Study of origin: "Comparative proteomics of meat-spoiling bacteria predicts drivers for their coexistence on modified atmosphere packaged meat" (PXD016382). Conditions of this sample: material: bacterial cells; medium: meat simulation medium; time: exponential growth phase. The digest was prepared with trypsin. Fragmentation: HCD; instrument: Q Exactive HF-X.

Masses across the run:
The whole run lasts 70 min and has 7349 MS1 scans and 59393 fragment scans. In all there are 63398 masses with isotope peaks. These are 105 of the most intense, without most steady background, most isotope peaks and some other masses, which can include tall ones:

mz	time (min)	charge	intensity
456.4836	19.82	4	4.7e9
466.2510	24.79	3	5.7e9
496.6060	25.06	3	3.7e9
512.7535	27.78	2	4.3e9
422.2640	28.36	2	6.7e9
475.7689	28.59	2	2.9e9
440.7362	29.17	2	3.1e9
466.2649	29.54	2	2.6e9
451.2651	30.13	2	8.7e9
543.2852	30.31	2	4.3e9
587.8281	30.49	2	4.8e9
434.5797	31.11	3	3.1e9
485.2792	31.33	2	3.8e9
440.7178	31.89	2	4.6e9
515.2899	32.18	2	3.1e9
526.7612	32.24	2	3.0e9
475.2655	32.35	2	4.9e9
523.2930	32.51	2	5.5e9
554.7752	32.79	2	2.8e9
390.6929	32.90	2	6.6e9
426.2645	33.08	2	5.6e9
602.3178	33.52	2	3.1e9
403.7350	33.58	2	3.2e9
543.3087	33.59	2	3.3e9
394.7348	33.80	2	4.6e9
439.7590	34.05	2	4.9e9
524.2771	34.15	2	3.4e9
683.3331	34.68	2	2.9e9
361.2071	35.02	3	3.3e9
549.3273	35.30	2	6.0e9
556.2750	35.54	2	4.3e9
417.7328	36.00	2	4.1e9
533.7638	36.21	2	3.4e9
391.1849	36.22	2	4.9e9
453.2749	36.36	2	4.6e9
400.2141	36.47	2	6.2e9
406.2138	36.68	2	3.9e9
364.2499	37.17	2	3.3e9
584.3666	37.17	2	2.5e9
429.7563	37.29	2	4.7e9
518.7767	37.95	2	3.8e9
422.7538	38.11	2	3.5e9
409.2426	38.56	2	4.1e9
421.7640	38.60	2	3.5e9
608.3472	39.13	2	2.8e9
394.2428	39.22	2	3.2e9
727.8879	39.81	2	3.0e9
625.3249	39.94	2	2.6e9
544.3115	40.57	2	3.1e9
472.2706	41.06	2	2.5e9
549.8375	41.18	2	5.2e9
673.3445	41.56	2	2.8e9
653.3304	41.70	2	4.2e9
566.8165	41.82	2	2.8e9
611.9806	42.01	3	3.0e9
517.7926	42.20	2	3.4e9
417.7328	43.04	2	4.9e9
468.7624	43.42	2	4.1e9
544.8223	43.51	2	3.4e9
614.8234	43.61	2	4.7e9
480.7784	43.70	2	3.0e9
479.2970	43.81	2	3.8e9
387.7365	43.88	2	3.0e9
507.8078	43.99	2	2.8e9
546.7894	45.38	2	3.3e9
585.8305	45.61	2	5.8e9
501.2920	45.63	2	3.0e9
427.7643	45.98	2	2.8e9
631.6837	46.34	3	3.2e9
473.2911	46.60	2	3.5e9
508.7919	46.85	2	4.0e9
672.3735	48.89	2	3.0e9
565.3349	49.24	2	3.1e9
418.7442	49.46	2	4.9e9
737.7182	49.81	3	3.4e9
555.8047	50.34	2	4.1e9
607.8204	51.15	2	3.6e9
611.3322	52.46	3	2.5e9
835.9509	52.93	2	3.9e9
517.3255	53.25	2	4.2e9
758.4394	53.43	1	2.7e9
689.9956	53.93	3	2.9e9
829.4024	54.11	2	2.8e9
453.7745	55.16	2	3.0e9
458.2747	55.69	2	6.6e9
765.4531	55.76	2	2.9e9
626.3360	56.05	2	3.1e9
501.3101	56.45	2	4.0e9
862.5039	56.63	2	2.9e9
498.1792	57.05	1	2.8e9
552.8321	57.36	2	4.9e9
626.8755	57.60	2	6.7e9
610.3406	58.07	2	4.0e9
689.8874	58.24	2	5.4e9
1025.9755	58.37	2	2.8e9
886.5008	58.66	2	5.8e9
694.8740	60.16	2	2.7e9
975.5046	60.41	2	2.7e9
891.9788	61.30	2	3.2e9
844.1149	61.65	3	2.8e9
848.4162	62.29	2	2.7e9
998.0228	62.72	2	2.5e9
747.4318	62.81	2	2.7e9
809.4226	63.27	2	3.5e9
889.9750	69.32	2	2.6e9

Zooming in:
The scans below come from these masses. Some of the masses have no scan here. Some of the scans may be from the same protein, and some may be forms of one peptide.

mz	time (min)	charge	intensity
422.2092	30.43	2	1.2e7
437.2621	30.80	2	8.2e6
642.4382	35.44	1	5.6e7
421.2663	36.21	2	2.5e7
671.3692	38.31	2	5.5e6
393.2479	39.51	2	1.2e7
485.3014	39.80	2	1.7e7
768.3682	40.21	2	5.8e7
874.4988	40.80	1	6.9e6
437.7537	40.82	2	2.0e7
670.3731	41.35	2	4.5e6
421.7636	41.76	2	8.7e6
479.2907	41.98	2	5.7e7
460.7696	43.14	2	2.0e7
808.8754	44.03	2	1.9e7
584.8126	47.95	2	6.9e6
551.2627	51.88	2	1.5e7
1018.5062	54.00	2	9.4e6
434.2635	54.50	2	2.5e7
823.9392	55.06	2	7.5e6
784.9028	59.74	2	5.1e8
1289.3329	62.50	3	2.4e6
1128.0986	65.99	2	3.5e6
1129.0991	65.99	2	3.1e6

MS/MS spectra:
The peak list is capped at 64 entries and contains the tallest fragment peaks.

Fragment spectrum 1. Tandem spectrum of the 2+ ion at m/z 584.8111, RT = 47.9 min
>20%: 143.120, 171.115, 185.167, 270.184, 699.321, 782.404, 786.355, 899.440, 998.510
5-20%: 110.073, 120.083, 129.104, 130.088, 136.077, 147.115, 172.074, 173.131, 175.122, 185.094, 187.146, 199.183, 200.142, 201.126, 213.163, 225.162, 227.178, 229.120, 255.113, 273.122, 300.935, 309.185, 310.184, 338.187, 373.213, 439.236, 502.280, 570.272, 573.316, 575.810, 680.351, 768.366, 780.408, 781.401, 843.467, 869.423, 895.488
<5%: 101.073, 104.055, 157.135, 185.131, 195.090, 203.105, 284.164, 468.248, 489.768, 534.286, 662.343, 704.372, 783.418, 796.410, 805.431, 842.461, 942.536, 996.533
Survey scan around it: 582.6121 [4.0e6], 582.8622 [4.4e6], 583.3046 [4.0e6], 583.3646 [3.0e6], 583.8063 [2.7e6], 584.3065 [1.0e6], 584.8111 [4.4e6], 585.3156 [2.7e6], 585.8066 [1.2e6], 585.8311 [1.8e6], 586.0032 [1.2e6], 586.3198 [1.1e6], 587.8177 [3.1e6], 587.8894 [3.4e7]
Best hit: GIVLSEMTYR [confident, 99%]
Explained peaks: y1 (175.122), y2 (338.187), y3 (439.236), y4 (570.272), y5 (699.321), y6 (786.355), y7 (899.440), y8 (998.510), b2 (171.115), b3 (270.184), a2 (143.120), precursor-H2O^2 (575.810), internal LS-CO (173.131), internal IV-CO (185.167), internal LS (201.126), internal IV (213.163), imm. M (104.055), imm. Y (136.077)

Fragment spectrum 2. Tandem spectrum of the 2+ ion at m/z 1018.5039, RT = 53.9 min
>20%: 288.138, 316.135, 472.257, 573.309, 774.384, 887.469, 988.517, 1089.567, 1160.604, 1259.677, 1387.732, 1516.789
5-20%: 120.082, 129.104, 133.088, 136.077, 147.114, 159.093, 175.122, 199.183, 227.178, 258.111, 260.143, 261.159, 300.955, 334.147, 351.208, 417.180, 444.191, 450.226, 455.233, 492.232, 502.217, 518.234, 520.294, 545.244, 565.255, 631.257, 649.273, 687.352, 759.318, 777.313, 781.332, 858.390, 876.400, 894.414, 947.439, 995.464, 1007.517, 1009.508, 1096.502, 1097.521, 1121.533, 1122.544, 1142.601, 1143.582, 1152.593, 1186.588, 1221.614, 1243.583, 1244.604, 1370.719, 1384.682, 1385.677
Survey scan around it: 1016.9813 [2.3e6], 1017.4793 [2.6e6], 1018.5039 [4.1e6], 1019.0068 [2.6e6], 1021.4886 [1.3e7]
Best hit: MTTWEQVATTISNTPNNK [confident, 99%]
Explained peaks: y1 (147.114), y2 (261.159), y4 (472.257), y5 (573.309), y6 (687.352), y7 (774.384), y8 (887.469), y9 (988.517), y10 (1089.567), y11 (1160.604), y12 (1259.677), y13 (1387.732), y14 (1516.789), b3 (334.147), b5 (649.273), b7 (876.400), b8 (947.439), y1-H2O (129.104), y4-NH3 (455.233), y11-H2O (1142.601), y11-NH3 (1143.582), y13-NH3 (1370.719), b3-H2O (316.135), b4-H2O (502.217), b5-H2O (631.257), b6-H2O (759.318), b7-H2O (858.390), b11-H2O (1244.604), internal EQ (258.111), internal TW-CO (260.143), internal TW (288.138), internal TWE (417.180), internal WEQ (444.191), internal TTWE (518.234), internal TWEQ (545.244), imm. W (159.093)

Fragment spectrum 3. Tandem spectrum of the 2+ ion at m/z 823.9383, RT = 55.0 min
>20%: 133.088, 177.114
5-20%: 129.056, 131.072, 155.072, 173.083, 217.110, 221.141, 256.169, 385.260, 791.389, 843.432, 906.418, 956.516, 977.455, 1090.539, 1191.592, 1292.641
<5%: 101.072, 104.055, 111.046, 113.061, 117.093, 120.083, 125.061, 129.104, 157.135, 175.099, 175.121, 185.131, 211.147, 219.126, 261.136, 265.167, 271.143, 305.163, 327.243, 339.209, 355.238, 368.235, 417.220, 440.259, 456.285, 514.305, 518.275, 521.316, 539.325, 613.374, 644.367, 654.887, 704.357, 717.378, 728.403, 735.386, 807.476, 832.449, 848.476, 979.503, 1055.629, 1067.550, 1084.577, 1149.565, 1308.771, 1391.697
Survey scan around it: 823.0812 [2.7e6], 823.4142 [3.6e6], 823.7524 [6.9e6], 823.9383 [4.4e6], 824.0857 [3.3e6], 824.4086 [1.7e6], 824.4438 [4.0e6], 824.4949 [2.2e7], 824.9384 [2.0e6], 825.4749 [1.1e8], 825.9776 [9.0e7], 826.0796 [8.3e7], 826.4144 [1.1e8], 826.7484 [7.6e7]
Best hit: AALVTTIADSWTQNR [confident, 99%]
Explained peaks: y1 (175.121), y4 (518.275), y5 (704.357), y6 (791.389), y7 (906.418), y8 (977.455), y9 (1090.539), y10 (1191.592), y11 (1292.641), y12 (1391.697), b3 (256.169), b4 (355.238), b5 (456.285), b6-H2O (539.325), a4 (327.243), imm. Q (101.072)

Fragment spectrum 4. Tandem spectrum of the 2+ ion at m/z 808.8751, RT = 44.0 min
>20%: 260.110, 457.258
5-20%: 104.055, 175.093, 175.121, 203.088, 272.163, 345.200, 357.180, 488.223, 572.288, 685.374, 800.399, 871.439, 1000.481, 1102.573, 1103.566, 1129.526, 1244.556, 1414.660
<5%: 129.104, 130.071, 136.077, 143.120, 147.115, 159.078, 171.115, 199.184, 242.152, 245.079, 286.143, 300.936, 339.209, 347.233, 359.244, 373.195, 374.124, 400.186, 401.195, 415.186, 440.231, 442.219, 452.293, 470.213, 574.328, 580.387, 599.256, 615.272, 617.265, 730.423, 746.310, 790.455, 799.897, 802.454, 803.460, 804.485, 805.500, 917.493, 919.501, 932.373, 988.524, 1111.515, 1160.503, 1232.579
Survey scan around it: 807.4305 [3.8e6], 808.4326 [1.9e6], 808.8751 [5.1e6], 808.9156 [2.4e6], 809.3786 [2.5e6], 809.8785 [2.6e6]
Best hit: MAGLDEEADLDPGQR [confident, 99%]
Explained peaks: y1 (175.121), y4 (457.258), y5 (572.288), y6 (685.374), y7 (800.399), y8 (871.439), y9 (1000.481), y10 (1129.526), y11 (1244.556), y13 (1414.660), b2 (203.088), b3 (260.110), b4 (373.195), b5 (488.223), b6 (617.265), b7 (746.310), b9 (932.373), b11 (1160.503), y4-NH3 (440.231), y10-H2O (1111.515), b5-H2O (470.213), b6-H2O (599.256), a2 (175.093), a4 (345.200), internal GL-CO (143.120), internal GL (171.115), internal AGL (242.152), internal DE (245.079), internal GLD (286.143), internal AGLD (357.180), internal DEE (374.124), internal GLDE (415.186), imm. M (104.055)
Probably co-isolated: SAIIEDEEGVVEQAK (2+), giving y1 (147.115), b2 (159.078), b3 (272.163), y5 (574.328), y7 (730.423), y11 (1232.579)

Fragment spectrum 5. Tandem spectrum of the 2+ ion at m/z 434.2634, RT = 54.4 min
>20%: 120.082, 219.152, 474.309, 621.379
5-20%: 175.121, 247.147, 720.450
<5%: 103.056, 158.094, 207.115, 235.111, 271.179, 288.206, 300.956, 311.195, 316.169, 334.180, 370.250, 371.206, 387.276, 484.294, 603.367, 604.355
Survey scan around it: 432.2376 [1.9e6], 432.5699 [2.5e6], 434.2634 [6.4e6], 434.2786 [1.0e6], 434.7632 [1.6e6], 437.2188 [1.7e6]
Best hit: FVFSVLR [confident, 99%]
Explained peaks: y1 (175.121), y2 (288.206), y3 (387.276), y4 (474.309), y5 (621.379), y5^2 (311.195), y6 (720.450), b2 (247.147), y1-NH3 (158.094), y2-NH3 (271.179), y3-NH3 (370.250), y5-H2O (603.367), y5-NH3 (604.355), a2 (219.152), internal FS-CO (207.115), internal FS (235.111), internal VFS-H2O (316.169), internal VFS (334.180), imm. F (120.082)

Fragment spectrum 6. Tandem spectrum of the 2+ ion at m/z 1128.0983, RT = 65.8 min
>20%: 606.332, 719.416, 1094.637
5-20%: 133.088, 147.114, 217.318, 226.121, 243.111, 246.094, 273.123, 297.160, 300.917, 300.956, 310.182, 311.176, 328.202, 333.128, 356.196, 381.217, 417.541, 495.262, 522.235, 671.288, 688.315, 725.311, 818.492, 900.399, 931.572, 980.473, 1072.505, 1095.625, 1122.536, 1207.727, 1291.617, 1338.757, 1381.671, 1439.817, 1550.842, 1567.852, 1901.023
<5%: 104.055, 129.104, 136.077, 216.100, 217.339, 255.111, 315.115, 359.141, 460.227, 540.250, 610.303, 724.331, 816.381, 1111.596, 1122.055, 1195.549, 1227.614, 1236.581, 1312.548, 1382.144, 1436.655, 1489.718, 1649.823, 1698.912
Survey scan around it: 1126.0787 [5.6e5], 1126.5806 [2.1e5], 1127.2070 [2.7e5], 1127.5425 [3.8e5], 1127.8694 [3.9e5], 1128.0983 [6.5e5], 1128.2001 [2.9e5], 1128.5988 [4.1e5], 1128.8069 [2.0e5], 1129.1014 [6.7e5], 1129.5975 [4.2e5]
Best hit: ANGLSNMQTMIYIVLPQAYK [confident, 99%]
Explained peaks: y1 (147.114), y2 (310.182), y3 (381.217), y5 (606.332), y6 (719.416), y7 (818.492), y8 (931.572), y9 (1094.637), y10 (1207.727), y11 (1338.757), y12 (1439.817), y14 (1698.912), b3 (243.111), b4 (356.196), b7 (688.315), b8 (816.381), y1-H2O (129.104), y13-NH3 (1550.842), b6-NH3 (540.250), b7-NH3 (671.288), b9-NH3 (900.399), a4 (328.202), internal PQ (226.121), internal NM (246.094), internal PQA (297.160), internal SNM-H2O (315.115), internal SNM (333.128), internal PQAY (460.227), imm. M (104.055), imm. Y (136.077)

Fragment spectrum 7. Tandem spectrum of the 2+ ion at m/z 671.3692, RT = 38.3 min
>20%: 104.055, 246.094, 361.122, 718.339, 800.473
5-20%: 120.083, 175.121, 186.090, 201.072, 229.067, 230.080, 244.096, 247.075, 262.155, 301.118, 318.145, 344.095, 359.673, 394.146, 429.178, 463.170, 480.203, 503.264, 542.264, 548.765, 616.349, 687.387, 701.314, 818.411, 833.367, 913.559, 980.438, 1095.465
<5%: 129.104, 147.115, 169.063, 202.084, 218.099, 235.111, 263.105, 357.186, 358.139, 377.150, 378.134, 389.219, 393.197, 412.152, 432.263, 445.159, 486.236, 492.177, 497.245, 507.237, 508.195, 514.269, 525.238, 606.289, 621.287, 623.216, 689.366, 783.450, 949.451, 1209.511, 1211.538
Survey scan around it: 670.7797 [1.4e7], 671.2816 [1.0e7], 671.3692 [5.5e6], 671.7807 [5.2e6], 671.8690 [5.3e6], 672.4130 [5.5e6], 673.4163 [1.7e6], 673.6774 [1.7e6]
Best hit: ANDQIIAINNQK [confident, 99%]
Explained peaks: y1 (147.115), y3 (389.219), y4 (503.264), y5 (616.349), y6 (687.387), y7 (800.473), y8 (913.559), b2 (186.090), b3 (301.118), b4 (429.178), b5 (542.264), y1-H2O (129.104), y4-NH3 (486.236), y7-NH3 (783.450), b2-NH3 (169.063), b4-NH3 (412.152), b5-NH3 (525.238), a5 (514.269), internal NDQ (358.139)
Probably co-isolated: MNDFDPNNMSR (2+), giving y1 (175.121), b2 (246.094), y2 (262.155), b3 (361.122), y3 (393.197), b4 (508.195), y5 (621.287), y6 (718.339), y7 (833.367), y8 (980.438), y9 (1095.465), y10 (1209.511)

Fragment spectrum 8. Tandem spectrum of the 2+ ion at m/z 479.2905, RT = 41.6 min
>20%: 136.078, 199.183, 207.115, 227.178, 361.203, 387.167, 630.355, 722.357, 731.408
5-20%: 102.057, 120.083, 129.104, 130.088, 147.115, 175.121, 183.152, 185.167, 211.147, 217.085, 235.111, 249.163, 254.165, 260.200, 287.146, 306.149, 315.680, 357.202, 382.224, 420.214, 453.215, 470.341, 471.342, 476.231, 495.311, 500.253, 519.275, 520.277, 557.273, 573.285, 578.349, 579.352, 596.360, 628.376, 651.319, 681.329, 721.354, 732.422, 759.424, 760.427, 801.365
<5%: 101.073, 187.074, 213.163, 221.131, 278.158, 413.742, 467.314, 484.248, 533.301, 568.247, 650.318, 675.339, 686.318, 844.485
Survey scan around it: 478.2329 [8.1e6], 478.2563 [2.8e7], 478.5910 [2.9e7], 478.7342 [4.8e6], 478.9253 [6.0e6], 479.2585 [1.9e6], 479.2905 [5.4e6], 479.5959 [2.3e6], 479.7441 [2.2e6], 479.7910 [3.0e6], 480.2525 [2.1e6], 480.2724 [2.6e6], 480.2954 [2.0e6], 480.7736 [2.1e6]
Best hit: ILTPLSADK [confident, 99%]
Explained peaks: y1 (147.115), y4 (420.214), y5 (533.301), y6 (630.355), y6^2 (315.680), y7 (731.408), y8 (844.485), b2 (227.178), y1-H2O (129.104), y1-NH3 (130.088), y7-H2O^2 (357.202), y8-H2O^2 (413.742), a2 (199.183)
Probably co-isolated: RPQLTYTPDWR (3+), giving y1 (175.121), b2 (254.165), y2 (361.203), b3 (382.224), y3 (476.231), b4 (495.311), y4 (573.285), b5 (596.360), b6 (759.424)

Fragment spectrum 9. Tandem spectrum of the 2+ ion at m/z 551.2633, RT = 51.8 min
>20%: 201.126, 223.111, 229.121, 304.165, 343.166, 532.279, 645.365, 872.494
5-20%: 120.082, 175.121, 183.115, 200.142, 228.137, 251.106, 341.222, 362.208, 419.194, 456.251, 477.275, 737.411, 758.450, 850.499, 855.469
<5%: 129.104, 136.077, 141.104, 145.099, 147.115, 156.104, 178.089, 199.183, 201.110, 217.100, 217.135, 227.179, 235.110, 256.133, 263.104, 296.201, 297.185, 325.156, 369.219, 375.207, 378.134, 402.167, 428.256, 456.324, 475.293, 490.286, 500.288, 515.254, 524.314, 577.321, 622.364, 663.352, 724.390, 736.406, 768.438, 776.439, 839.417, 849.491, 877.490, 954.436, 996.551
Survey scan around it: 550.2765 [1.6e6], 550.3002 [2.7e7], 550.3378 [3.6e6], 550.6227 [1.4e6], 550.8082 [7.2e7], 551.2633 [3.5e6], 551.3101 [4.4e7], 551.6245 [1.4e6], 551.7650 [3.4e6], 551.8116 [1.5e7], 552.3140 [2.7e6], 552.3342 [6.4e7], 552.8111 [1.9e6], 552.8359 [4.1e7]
Best hit: FDDFSAMIR [fairly confident, 90%]
Explained peaks: y1 (175.121), y4 (490.286), y5 (577.321), y6 (724.390), y7 (839.417), y8 (954.436), b2 (263.104), b3 (378.134), a2 (235.110), imm. F (120.082)
Probably co-isolated: DINLIIDER (2+), giving b2 (229.121), y2 (304.165), b3 (343.166), y3 (419.194), b4 (456.251), y4 (532.279), y5 (645.365), y6 (758.450), y7 (872.494)

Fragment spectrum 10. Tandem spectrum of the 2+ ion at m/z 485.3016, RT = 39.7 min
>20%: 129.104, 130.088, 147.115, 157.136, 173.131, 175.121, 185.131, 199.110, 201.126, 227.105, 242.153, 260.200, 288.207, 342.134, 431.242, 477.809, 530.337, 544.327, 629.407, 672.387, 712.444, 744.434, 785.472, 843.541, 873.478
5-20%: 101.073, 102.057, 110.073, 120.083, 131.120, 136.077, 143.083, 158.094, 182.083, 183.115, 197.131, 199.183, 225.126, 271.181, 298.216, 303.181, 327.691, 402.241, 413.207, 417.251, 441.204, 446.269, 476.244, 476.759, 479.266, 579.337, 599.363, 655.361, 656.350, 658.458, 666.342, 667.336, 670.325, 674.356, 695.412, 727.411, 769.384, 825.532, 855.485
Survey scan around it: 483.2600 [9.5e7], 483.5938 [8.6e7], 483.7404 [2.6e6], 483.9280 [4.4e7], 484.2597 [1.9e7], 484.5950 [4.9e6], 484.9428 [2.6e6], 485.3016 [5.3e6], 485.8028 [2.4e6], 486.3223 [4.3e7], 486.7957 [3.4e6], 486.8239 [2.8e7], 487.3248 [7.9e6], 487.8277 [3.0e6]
Best hit: ALIQIQQR [confident, 99%]
Explained peaks: y1 (175.121), y2 (303.181), y3 (431.242), y4 (544.327), y5 (672.387), y6 (785.472), b2 (185.131), b3 (298.216), y1-NH3 (158.094), y5-NH3 (655.361), a2 (157.136), imm. Q (101.073)

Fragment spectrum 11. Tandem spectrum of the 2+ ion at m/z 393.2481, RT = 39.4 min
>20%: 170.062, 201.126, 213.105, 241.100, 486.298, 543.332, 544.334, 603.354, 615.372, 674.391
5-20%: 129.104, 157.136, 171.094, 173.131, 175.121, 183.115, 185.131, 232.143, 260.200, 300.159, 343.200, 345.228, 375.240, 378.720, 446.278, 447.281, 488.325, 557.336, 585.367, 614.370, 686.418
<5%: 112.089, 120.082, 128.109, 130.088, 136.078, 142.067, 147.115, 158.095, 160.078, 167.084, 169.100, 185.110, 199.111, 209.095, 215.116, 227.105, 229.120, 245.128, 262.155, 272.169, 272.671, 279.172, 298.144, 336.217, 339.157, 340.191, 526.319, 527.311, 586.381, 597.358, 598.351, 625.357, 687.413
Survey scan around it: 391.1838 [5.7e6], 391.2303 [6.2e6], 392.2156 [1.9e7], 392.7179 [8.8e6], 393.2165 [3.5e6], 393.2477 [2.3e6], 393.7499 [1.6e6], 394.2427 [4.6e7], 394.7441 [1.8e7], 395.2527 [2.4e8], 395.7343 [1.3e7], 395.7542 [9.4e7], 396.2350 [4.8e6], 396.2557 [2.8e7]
Best hit: VTVPEIK [fairly confident, 90%]
Explained peaks: y1 (147.115), y2 (260.200), y4 (486.298), y5 (585.367), y6 (686.418), b2 (201.126), y1-H2O (129.104), y1-NH3 (130.088), b2-H2O (183.115), a2 (173.131)
Probably co-isolated: IADLISR (2+), giving y1 (175.121), b2 (185.131), y2 (262.155), b3 (300.159), y3 (375.240), y4 (488.325), y5 (603.354), y6 (674.391)

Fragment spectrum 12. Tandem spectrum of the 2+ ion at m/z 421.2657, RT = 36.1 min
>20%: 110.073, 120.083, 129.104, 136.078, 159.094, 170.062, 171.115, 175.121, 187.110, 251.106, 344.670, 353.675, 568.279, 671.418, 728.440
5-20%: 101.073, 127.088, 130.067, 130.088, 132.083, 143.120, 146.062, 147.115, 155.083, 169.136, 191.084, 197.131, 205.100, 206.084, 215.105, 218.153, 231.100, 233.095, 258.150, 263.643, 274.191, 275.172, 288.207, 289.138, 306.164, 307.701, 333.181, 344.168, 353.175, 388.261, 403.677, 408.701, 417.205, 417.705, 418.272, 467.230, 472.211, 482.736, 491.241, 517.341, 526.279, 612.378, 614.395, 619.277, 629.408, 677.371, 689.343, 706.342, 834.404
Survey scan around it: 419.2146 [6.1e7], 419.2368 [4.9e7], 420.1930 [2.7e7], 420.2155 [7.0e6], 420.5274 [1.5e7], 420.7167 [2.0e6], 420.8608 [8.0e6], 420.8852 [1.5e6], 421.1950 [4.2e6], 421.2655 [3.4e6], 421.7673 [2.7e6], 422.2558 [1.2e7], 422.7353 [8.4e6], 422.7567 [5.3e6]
Best hit: LGGPVSIAK [confident, 99%]
Explained peaks: y1 (147.115), y2 (218.153), y4 (418.272), y5 (517.341), y6 (614.395), y6^2 (307.701), y7 (671.418), y8 (728.440), b2 (171.115), y1-H2O (129.104), y1-NH3 (130.088), a2 (143.120)

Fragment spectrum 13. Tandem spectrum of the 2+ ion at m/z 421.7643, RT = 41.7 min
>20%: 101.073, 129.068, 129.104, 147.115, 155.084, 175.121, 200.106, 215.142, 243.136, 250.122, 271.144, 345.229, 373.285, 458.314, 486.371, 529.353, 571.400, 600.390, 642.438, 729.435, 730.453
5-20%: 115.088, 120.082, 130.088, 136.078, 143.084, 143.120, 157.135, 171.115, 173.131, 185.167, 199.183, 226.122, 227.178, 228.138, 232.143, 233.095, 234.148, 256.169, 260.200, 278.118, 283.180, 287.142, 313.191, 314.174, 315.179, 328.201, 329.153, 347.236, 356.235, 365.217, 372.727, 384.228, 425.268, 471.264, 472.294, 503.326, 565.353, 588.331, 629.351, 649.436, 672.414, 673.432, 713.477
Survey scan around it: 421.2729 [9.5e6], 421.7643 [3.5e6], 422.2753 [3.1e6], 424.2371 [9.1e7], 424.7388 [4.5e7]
Best hit: LEAAGLIR [fairly confident, 95%]
Explained peaks: y1 (175.121), y4 (458.314), y5 (529.353), y6 (600.390), y7 (729.435), y7^2 (365.217), b2 (243.136), b3 (314.174), a2 (215.142), internal AAGL (313.191)
Probably co-isolated: GAAAIIIGR (2+), giving b2 (129.068), b3 (200.106), y2 (232.143), b4 (271.144), y3 (345.229), b5 (384.228), y5 (571.400), y6 (642.438), y7 (713.477)

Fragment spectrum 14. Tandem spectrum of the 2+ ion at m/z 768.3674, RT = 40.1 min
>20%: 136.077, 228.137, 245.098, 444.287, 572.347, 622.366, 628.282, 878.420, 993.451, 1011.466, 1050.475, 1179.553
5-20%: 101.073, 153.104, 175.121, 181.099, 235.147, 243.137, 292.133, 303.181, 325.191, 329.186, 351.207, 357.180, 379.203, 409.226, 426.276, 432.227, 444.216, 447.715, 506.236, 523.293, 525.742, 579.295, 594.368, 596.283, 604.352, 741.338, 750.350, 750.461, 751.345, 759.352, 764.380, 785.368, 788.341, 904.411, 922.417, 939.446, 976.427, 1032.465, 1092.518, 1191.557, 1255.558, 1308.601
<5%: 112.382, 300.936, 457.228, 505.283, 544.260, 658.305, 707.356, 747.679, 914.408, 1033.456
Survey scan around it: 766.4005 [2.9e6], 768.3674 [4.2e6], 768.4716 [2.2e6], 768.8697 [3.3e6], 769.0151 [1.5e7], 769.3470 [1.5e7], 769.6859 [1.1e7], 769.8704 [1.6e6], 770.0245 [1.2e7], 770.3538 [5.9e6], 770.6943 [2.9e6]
Best hit: GGLESVDNGQFEGAR [confident, 99%]
Explained peaks: y1 (175.121), y3 (303.181), y4 (432.227), y5 (579.295), y6 (707.356), y7 (764.380), y8 (878.420), y9 (993.451), y10 (1092.518), y11 (1179.553), y12 (1308.601), b3 (228.137), b4 (357.180), b5 (444.216), b7 (658.305), y9-NH3 (976.427), a4 (329.186), precursor-H2O^2 (759.352), imm. Q (101.073)
Probably co-isolated: YVGHSNTYQPM(+15.99)PENFDAYR (3+), giving y3 (409.226), b4 (457.228), b5 (544.260), y6 (785.368), y7 (914.408), b8 (922.417), y8 (1011.466), b9 (1050.475), y10 (1255.558)

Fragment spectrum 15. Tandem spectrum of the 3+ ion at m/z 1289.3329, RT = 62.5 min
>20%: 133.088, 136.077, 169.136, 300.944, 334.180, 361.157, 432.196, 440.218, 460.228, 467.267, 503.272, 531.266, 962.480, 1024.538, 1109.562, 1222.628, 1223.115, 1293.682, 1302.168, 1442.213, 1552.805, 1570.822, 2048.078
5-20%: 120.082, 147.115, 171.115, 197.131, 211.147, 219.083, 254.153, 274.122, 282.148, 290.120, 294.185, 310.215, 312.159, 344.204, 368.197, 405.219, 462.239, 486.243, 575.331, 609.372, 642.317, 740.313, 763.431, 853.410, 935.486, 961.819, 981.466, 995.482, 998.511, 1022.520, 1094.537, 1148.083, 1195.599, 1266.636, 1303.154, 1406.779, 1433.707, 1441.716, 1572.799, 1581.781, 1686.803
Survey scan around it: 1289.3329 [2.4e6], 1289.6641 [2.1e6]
Best hit: FLQVFQHQNDLSIPTTPLVYQEATLQIDESDFK picked at isotope +1 [fairly confident, 90%]
Explained peaks: y1 (147.115), y2 (294.185), y6 (740.313), y7 (853.410), y8 (981.466), y10 (1195.599), y11 (1266.636), y14 (1686.803), y17^2 (998.511), y20^2 (1148.083), b6 (763.431), b13 (1570.822), b16^2 (935.486), b13-H2O (1552.805), imm. F (120.082), imm. Y (136.077)

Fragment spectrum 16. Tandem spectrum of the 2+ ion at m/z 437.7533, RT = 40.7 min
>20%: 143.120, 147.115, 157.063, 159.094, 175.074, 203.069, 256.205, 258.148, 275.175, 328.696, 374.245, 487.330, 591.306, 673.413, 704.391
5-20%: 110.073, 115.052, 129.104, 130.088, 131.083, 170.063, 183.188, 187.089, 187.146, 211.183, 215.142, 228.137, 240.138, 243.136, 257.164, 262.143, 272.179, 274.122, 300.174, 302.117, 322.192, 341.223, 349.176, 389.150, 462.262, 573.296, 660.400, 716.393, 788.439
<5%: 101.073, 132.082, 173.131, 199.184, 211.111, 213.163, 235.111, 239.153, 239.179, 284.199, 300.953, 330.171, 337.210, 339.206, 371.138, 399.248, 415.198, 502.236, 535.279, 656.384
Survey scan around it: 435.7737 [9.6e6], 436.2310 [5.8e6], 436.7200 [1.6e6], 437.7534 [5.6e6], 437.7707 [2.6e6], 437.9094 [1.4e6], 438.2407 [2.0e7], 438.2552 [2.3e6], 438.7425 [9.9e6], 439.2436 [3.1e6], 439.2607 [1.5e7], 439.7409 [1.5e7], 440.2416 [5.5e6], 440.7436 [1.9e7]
Best hit: VAIETVDK [confident, 98%]
Explained peaks: y1 (147.115), y2 (262.143), y4 (462.262), y5 (591.306), y6 (704.391), b3 (284.199), y1-H2O (129.104), y1-NH3 (130.088), y5-H2O (573.296), a2 (143.120), a3 (256.205), internal ETV (330.171)
Probably co-isolated: SDWLVQK (2+), giving b2 (203.069), y2 (275.175), y3 (374.245), b3 (389.150), y4 (487.330), b4 (502.236), y5 (673.413), y6 (788.439)

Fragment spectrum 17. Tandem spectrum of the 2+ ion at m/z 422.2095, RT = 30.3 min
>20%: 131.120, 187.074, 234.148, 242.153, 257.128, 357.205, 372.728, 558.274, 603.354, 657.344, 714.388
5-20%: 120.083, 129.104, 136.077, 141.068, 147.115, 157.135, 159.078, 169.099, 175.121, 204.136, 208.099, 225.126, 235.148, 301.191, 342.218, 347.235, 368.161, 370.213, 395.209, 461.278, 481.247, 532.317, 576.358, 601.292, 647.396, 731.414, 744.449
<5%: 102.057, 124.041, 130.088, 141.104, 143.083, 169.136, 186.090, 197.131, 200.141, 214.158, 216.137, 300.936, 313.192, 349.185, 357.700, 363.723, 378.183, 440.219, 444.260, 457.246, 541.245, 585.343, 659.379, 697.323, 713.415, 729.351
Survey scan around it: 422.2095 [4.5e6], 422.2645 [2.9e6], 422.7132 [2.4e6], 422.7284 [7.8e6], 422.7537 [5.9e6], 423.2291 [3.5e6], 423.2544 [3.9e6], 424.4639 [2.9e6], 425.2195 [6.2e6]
Best hit: GEVYGYR [confident, 98%]
Explained peaks: y1 (175.121), y3 (395.209), y4 (558.274), y5 (657.344), b2 (187.074), y3-NH3 (378.183), y4-NH3 (541.245), a2 (159.078), imm. E (102.057), imm. Y (136.077)
Probably co-isolated: VPAFKPGK (2+), giving y1 (147.115), b2 (197.131), y2 (204.136), y3 (301.191), y5 (576.358), y6 (647.396), y7 (744.449)

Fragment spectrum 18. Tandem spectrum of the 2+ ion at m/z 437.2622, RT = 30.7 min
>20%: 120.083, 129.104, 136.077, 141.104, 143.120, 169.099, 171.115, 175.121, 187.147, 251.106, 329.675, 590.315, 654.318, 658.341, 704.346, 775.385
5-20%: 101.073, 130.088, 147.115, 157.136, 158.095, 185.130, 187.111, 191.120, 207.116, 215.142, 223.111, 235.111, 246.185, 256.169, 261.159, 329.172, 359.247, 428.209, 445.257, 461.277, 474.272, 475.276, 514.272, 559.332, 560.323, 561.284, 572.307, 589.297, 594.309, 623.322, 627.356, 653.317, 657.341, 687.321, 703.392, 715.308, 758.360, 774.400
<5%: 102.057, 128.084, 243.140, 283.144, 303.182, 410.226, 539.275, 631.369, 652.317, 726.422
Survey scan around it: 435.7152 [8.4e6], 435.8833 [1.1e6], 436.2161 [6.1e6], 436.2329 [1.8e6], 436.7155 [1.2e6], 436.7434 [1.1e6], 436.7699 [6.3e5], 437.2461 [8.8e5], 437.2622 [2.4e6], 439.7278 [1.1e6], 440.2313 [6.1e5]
Best hit: VAIETVNK [fairly confident, 90%]
Explained peaks: y1 (147.115), y2 (261.159), y4 (461.277), y5 (590.315), y6 (703.392), b2 (171.115), y1-H2O (129.104), y1-NH3 (130.088), y5-H2O (572.307), a2 (143.120), imm. E (102.057)

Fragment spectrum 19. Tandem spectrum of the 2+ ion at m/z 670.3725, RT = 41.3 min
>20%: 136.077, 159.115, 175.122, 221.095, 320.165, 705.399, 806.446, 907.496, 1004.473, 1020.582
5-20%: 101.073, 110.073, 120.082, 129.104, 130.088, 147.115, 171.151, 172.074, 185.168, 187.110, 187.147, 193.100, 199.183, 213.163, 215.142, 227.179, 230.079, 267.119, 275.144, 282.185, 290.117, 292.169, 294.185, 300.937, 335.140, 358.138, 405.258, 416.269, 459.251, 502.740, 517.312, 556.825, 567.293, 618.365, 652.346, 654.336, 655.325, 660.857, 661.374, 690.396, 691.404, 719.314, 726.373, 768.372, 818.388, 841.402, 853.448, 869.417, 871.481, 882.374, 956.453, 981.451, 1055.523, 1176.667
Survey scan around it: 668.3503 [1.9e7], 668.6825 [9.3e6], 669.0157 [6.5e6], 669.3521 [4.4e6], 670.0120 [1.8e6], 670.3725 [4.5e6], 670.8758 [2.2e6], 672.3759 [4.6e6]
Best hit: YGVLTTSTTIQR [confident, 99%]
Explained peaks: y1 (175.122), y3 (416.269), y4 (517.312), y5 (618.365), y6 (705.399), y7 (806.446), y8 (907.496), y9 (1020.582), y11 (1176.667), b2 (221.095), b3 (320.165), a2 (193.100), a3 (292.169), precursor-H2O^2 (661.374), internal VL-CO (185.168), internal LT-CO (187.147), internal VL (213.163), internal LT (215.142), imm. Q (101.073), imm. Y (136.077)

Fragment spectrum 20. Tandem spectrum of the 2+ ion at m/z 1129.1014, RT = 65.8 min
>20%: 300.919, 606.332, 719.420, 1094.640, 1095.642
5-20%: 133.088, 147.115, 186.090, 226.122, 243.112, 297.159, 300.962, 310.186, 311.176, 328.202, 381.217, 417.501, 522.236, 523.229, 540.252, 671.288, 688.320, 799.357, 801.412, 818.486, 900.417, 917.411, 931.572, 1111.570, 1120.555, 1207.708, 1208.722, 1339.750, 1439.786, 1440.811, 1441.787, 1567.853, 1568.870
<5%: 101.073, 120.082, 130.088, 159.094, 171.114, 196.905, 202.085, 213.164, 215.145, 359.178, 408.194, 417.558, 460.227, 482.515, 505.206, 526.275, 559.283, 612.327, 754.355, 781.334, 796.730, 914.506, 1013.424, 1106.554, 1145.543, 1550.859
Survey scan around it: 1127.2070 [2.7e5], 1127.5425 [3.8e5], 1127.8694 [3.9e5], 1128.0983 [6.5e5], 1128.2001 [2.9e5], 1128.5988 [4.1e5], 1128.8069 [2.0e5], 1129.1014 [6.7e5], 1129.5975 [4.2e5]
Best hit: ANGLSNMQTMIYIVLPQAYK picked at isotope +2 [confident, 99%]
Explained peaks: y1 (147.115), y2 (310.186), y3 (381.217), y5 (606.332), y6 (719.420), y7 (818.486), y8 (931.572), y9 (1094.640), y10 (1207.708), y12 (1439.786), y13 (1567.853), b2 (186.090), b3 (243.112), b7 (688.320), b9 (917.411), y1-NH3 (130.088), y13-NH3 (1550.859), b6-NH3 (540.252), b7-NH3 (671.288), b8-NH3 (799.357), internal GL (171.114), internal SN (202.085), internal IV (213.164), internal PQ (226.122), internal PQA (297.159), internal PQAY (460.227), imm. Q (101.073), y9 13C (1095.642)

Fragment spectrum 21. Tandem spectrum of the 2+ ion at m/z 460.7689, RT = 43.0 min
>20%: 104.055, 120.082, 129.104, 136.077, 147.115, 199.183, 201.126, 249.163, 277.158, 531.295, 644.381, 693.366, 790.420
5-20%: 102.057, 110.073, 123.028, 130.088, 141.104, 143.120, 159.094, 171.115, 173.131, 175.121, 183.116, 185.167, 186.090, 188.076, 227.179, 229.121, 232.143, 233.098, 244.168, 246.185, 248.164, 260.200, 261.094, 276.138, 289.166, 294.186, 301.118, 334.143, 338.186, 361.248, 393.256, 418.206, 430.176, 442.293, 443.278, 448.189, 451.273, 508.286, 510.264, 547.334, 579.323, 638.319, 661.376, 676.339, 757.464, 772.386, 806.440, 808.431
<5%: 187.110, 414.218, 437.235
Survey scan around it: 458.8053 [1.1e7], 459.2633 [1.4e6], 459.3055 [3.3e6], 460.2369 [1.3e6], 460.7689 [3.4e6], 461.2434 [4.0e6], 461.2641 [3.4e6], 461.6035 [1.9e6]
Best hit: YLILENR [confident, 99%]
Explained peaks: y1 (175.121), y2 (289.166), y3 (418.206), y4 (531.295), y5 (644.381), y6 (757.464), b2 (277.158), a2 (249.163), imm. E (102.057), imm. Y (136.077)
Probably co-isolated: MENWLTK (2+), giving y1 (147.115), y2 (248.164), b2 (261.094), y3 (361.248), y4 (547.334), y5 (661.376), y6 (790.420)

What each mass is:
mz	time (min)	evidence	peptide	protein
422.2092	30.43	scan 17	GEVYGYR	DnaD domain protein (A0A9Q3SXM9)
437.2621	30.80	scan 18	VAIETVNK	a variant or close relative of DnaD domain protein (A0A9Q3SXM9)
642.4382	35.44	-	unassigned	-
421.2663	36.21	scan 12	LGGPVSIAK	Zinc metalloprotease (A0ABM9UYS2)
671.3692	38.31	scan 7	ANDQIIAINNQK	Zinc metalloprotease (A0ABM9UYS2)
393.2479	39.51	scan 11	VTVPEIK	DnaD domain protein (A0A9Q3SXM9)
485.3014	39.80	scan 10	ALIQIQQR	DnaD domain protein (A0A9Q3SXM9)
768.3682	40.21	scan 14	GGLESVDNGQFEGAR	Amino acid ABC transporter permease (A0A9Q3SVM0)
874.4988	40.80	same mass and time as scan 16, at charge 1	VAIETVDK	DnaD domain protein (A0A9Q3SXM9)
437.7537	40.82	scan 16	VAIETVDK	DnaD domain protein (A0A9Q3SXM9)
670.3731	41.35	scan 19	YGVLTTSTTIQR	Zinc metalloprotease (A0ABM9UYS2)
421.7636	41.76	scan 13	LEAAGLIR	DnaD domain protein (A0A9Q3SXM9)
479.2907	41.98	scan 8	ILTPLSADK	DnaD domain protein (A0A9Q3SXM9)
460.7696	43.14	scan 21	YLILENR	DnaD domain protein (A0A9Q3SXM9)
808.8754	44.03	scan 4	MAGLDEEADLDPGQR	Zinc metalloprotease (A0ABM9UYS2)
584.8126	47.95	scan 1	GIVLSEMTYR	Amino acid ABC transporter permease (A0A9Q3SVM0)
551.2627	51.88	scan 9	FDDFSAMIR	DnaD domain protein (A0A9Q3SXM9)
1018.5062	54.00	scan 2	MTTWEQVATTISNTPNNK	Zinc metalloprotease (A0ABM9UYS2)
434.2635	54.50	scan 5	FVFSVLR	Zinc metalloprotease (A0ABM9UYS2)
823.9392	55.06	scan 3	AALVTTIADSWTQNR	DnaD domain protein (A0A9Q3SXM9)
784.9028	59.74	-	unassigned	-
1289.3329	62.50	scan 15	FLQVFQHQNDLSIPTTPLVYQEATLQIDESDFK picked at isotope +1	DnaD domain protein (A0A9Q3SXM9)
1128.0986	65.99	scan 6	ANGLSNMQTMIYIVLPQAYK	Amino acid ABC transporter permease (A0A9Q3SVM0)
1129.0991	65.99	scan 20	ANGLSNMQTMIYIVLPQAYK picked at isotope +2	Amino acid ABC transporter permease (A0A9Q3SVM0)

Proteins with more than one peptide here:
- Scans 1, 6, 14 and 20: 3 peptides of Amino acid ABC transporter permease (C122C_1640, A0A9Q3SVM0). These scans cover residues 112-146 and 168-177 of its 219 residues.
- Scans 2, 4, 5, 7, 12 and 19: 6 peptides of Zinc metalloprotease (C122C_1806, A0ABM9UYS2). These scans cover residues 69-83, 221-257, 297-308 and 326-334 of its 417 residues.
- Scans 3, 8, 9, 10, 11, 13, 15, 16, 17, 18 and 21: 11 peptides of DnaD domain protein (C122C_0933, A0A9Q3SXM9) or of its close relatives.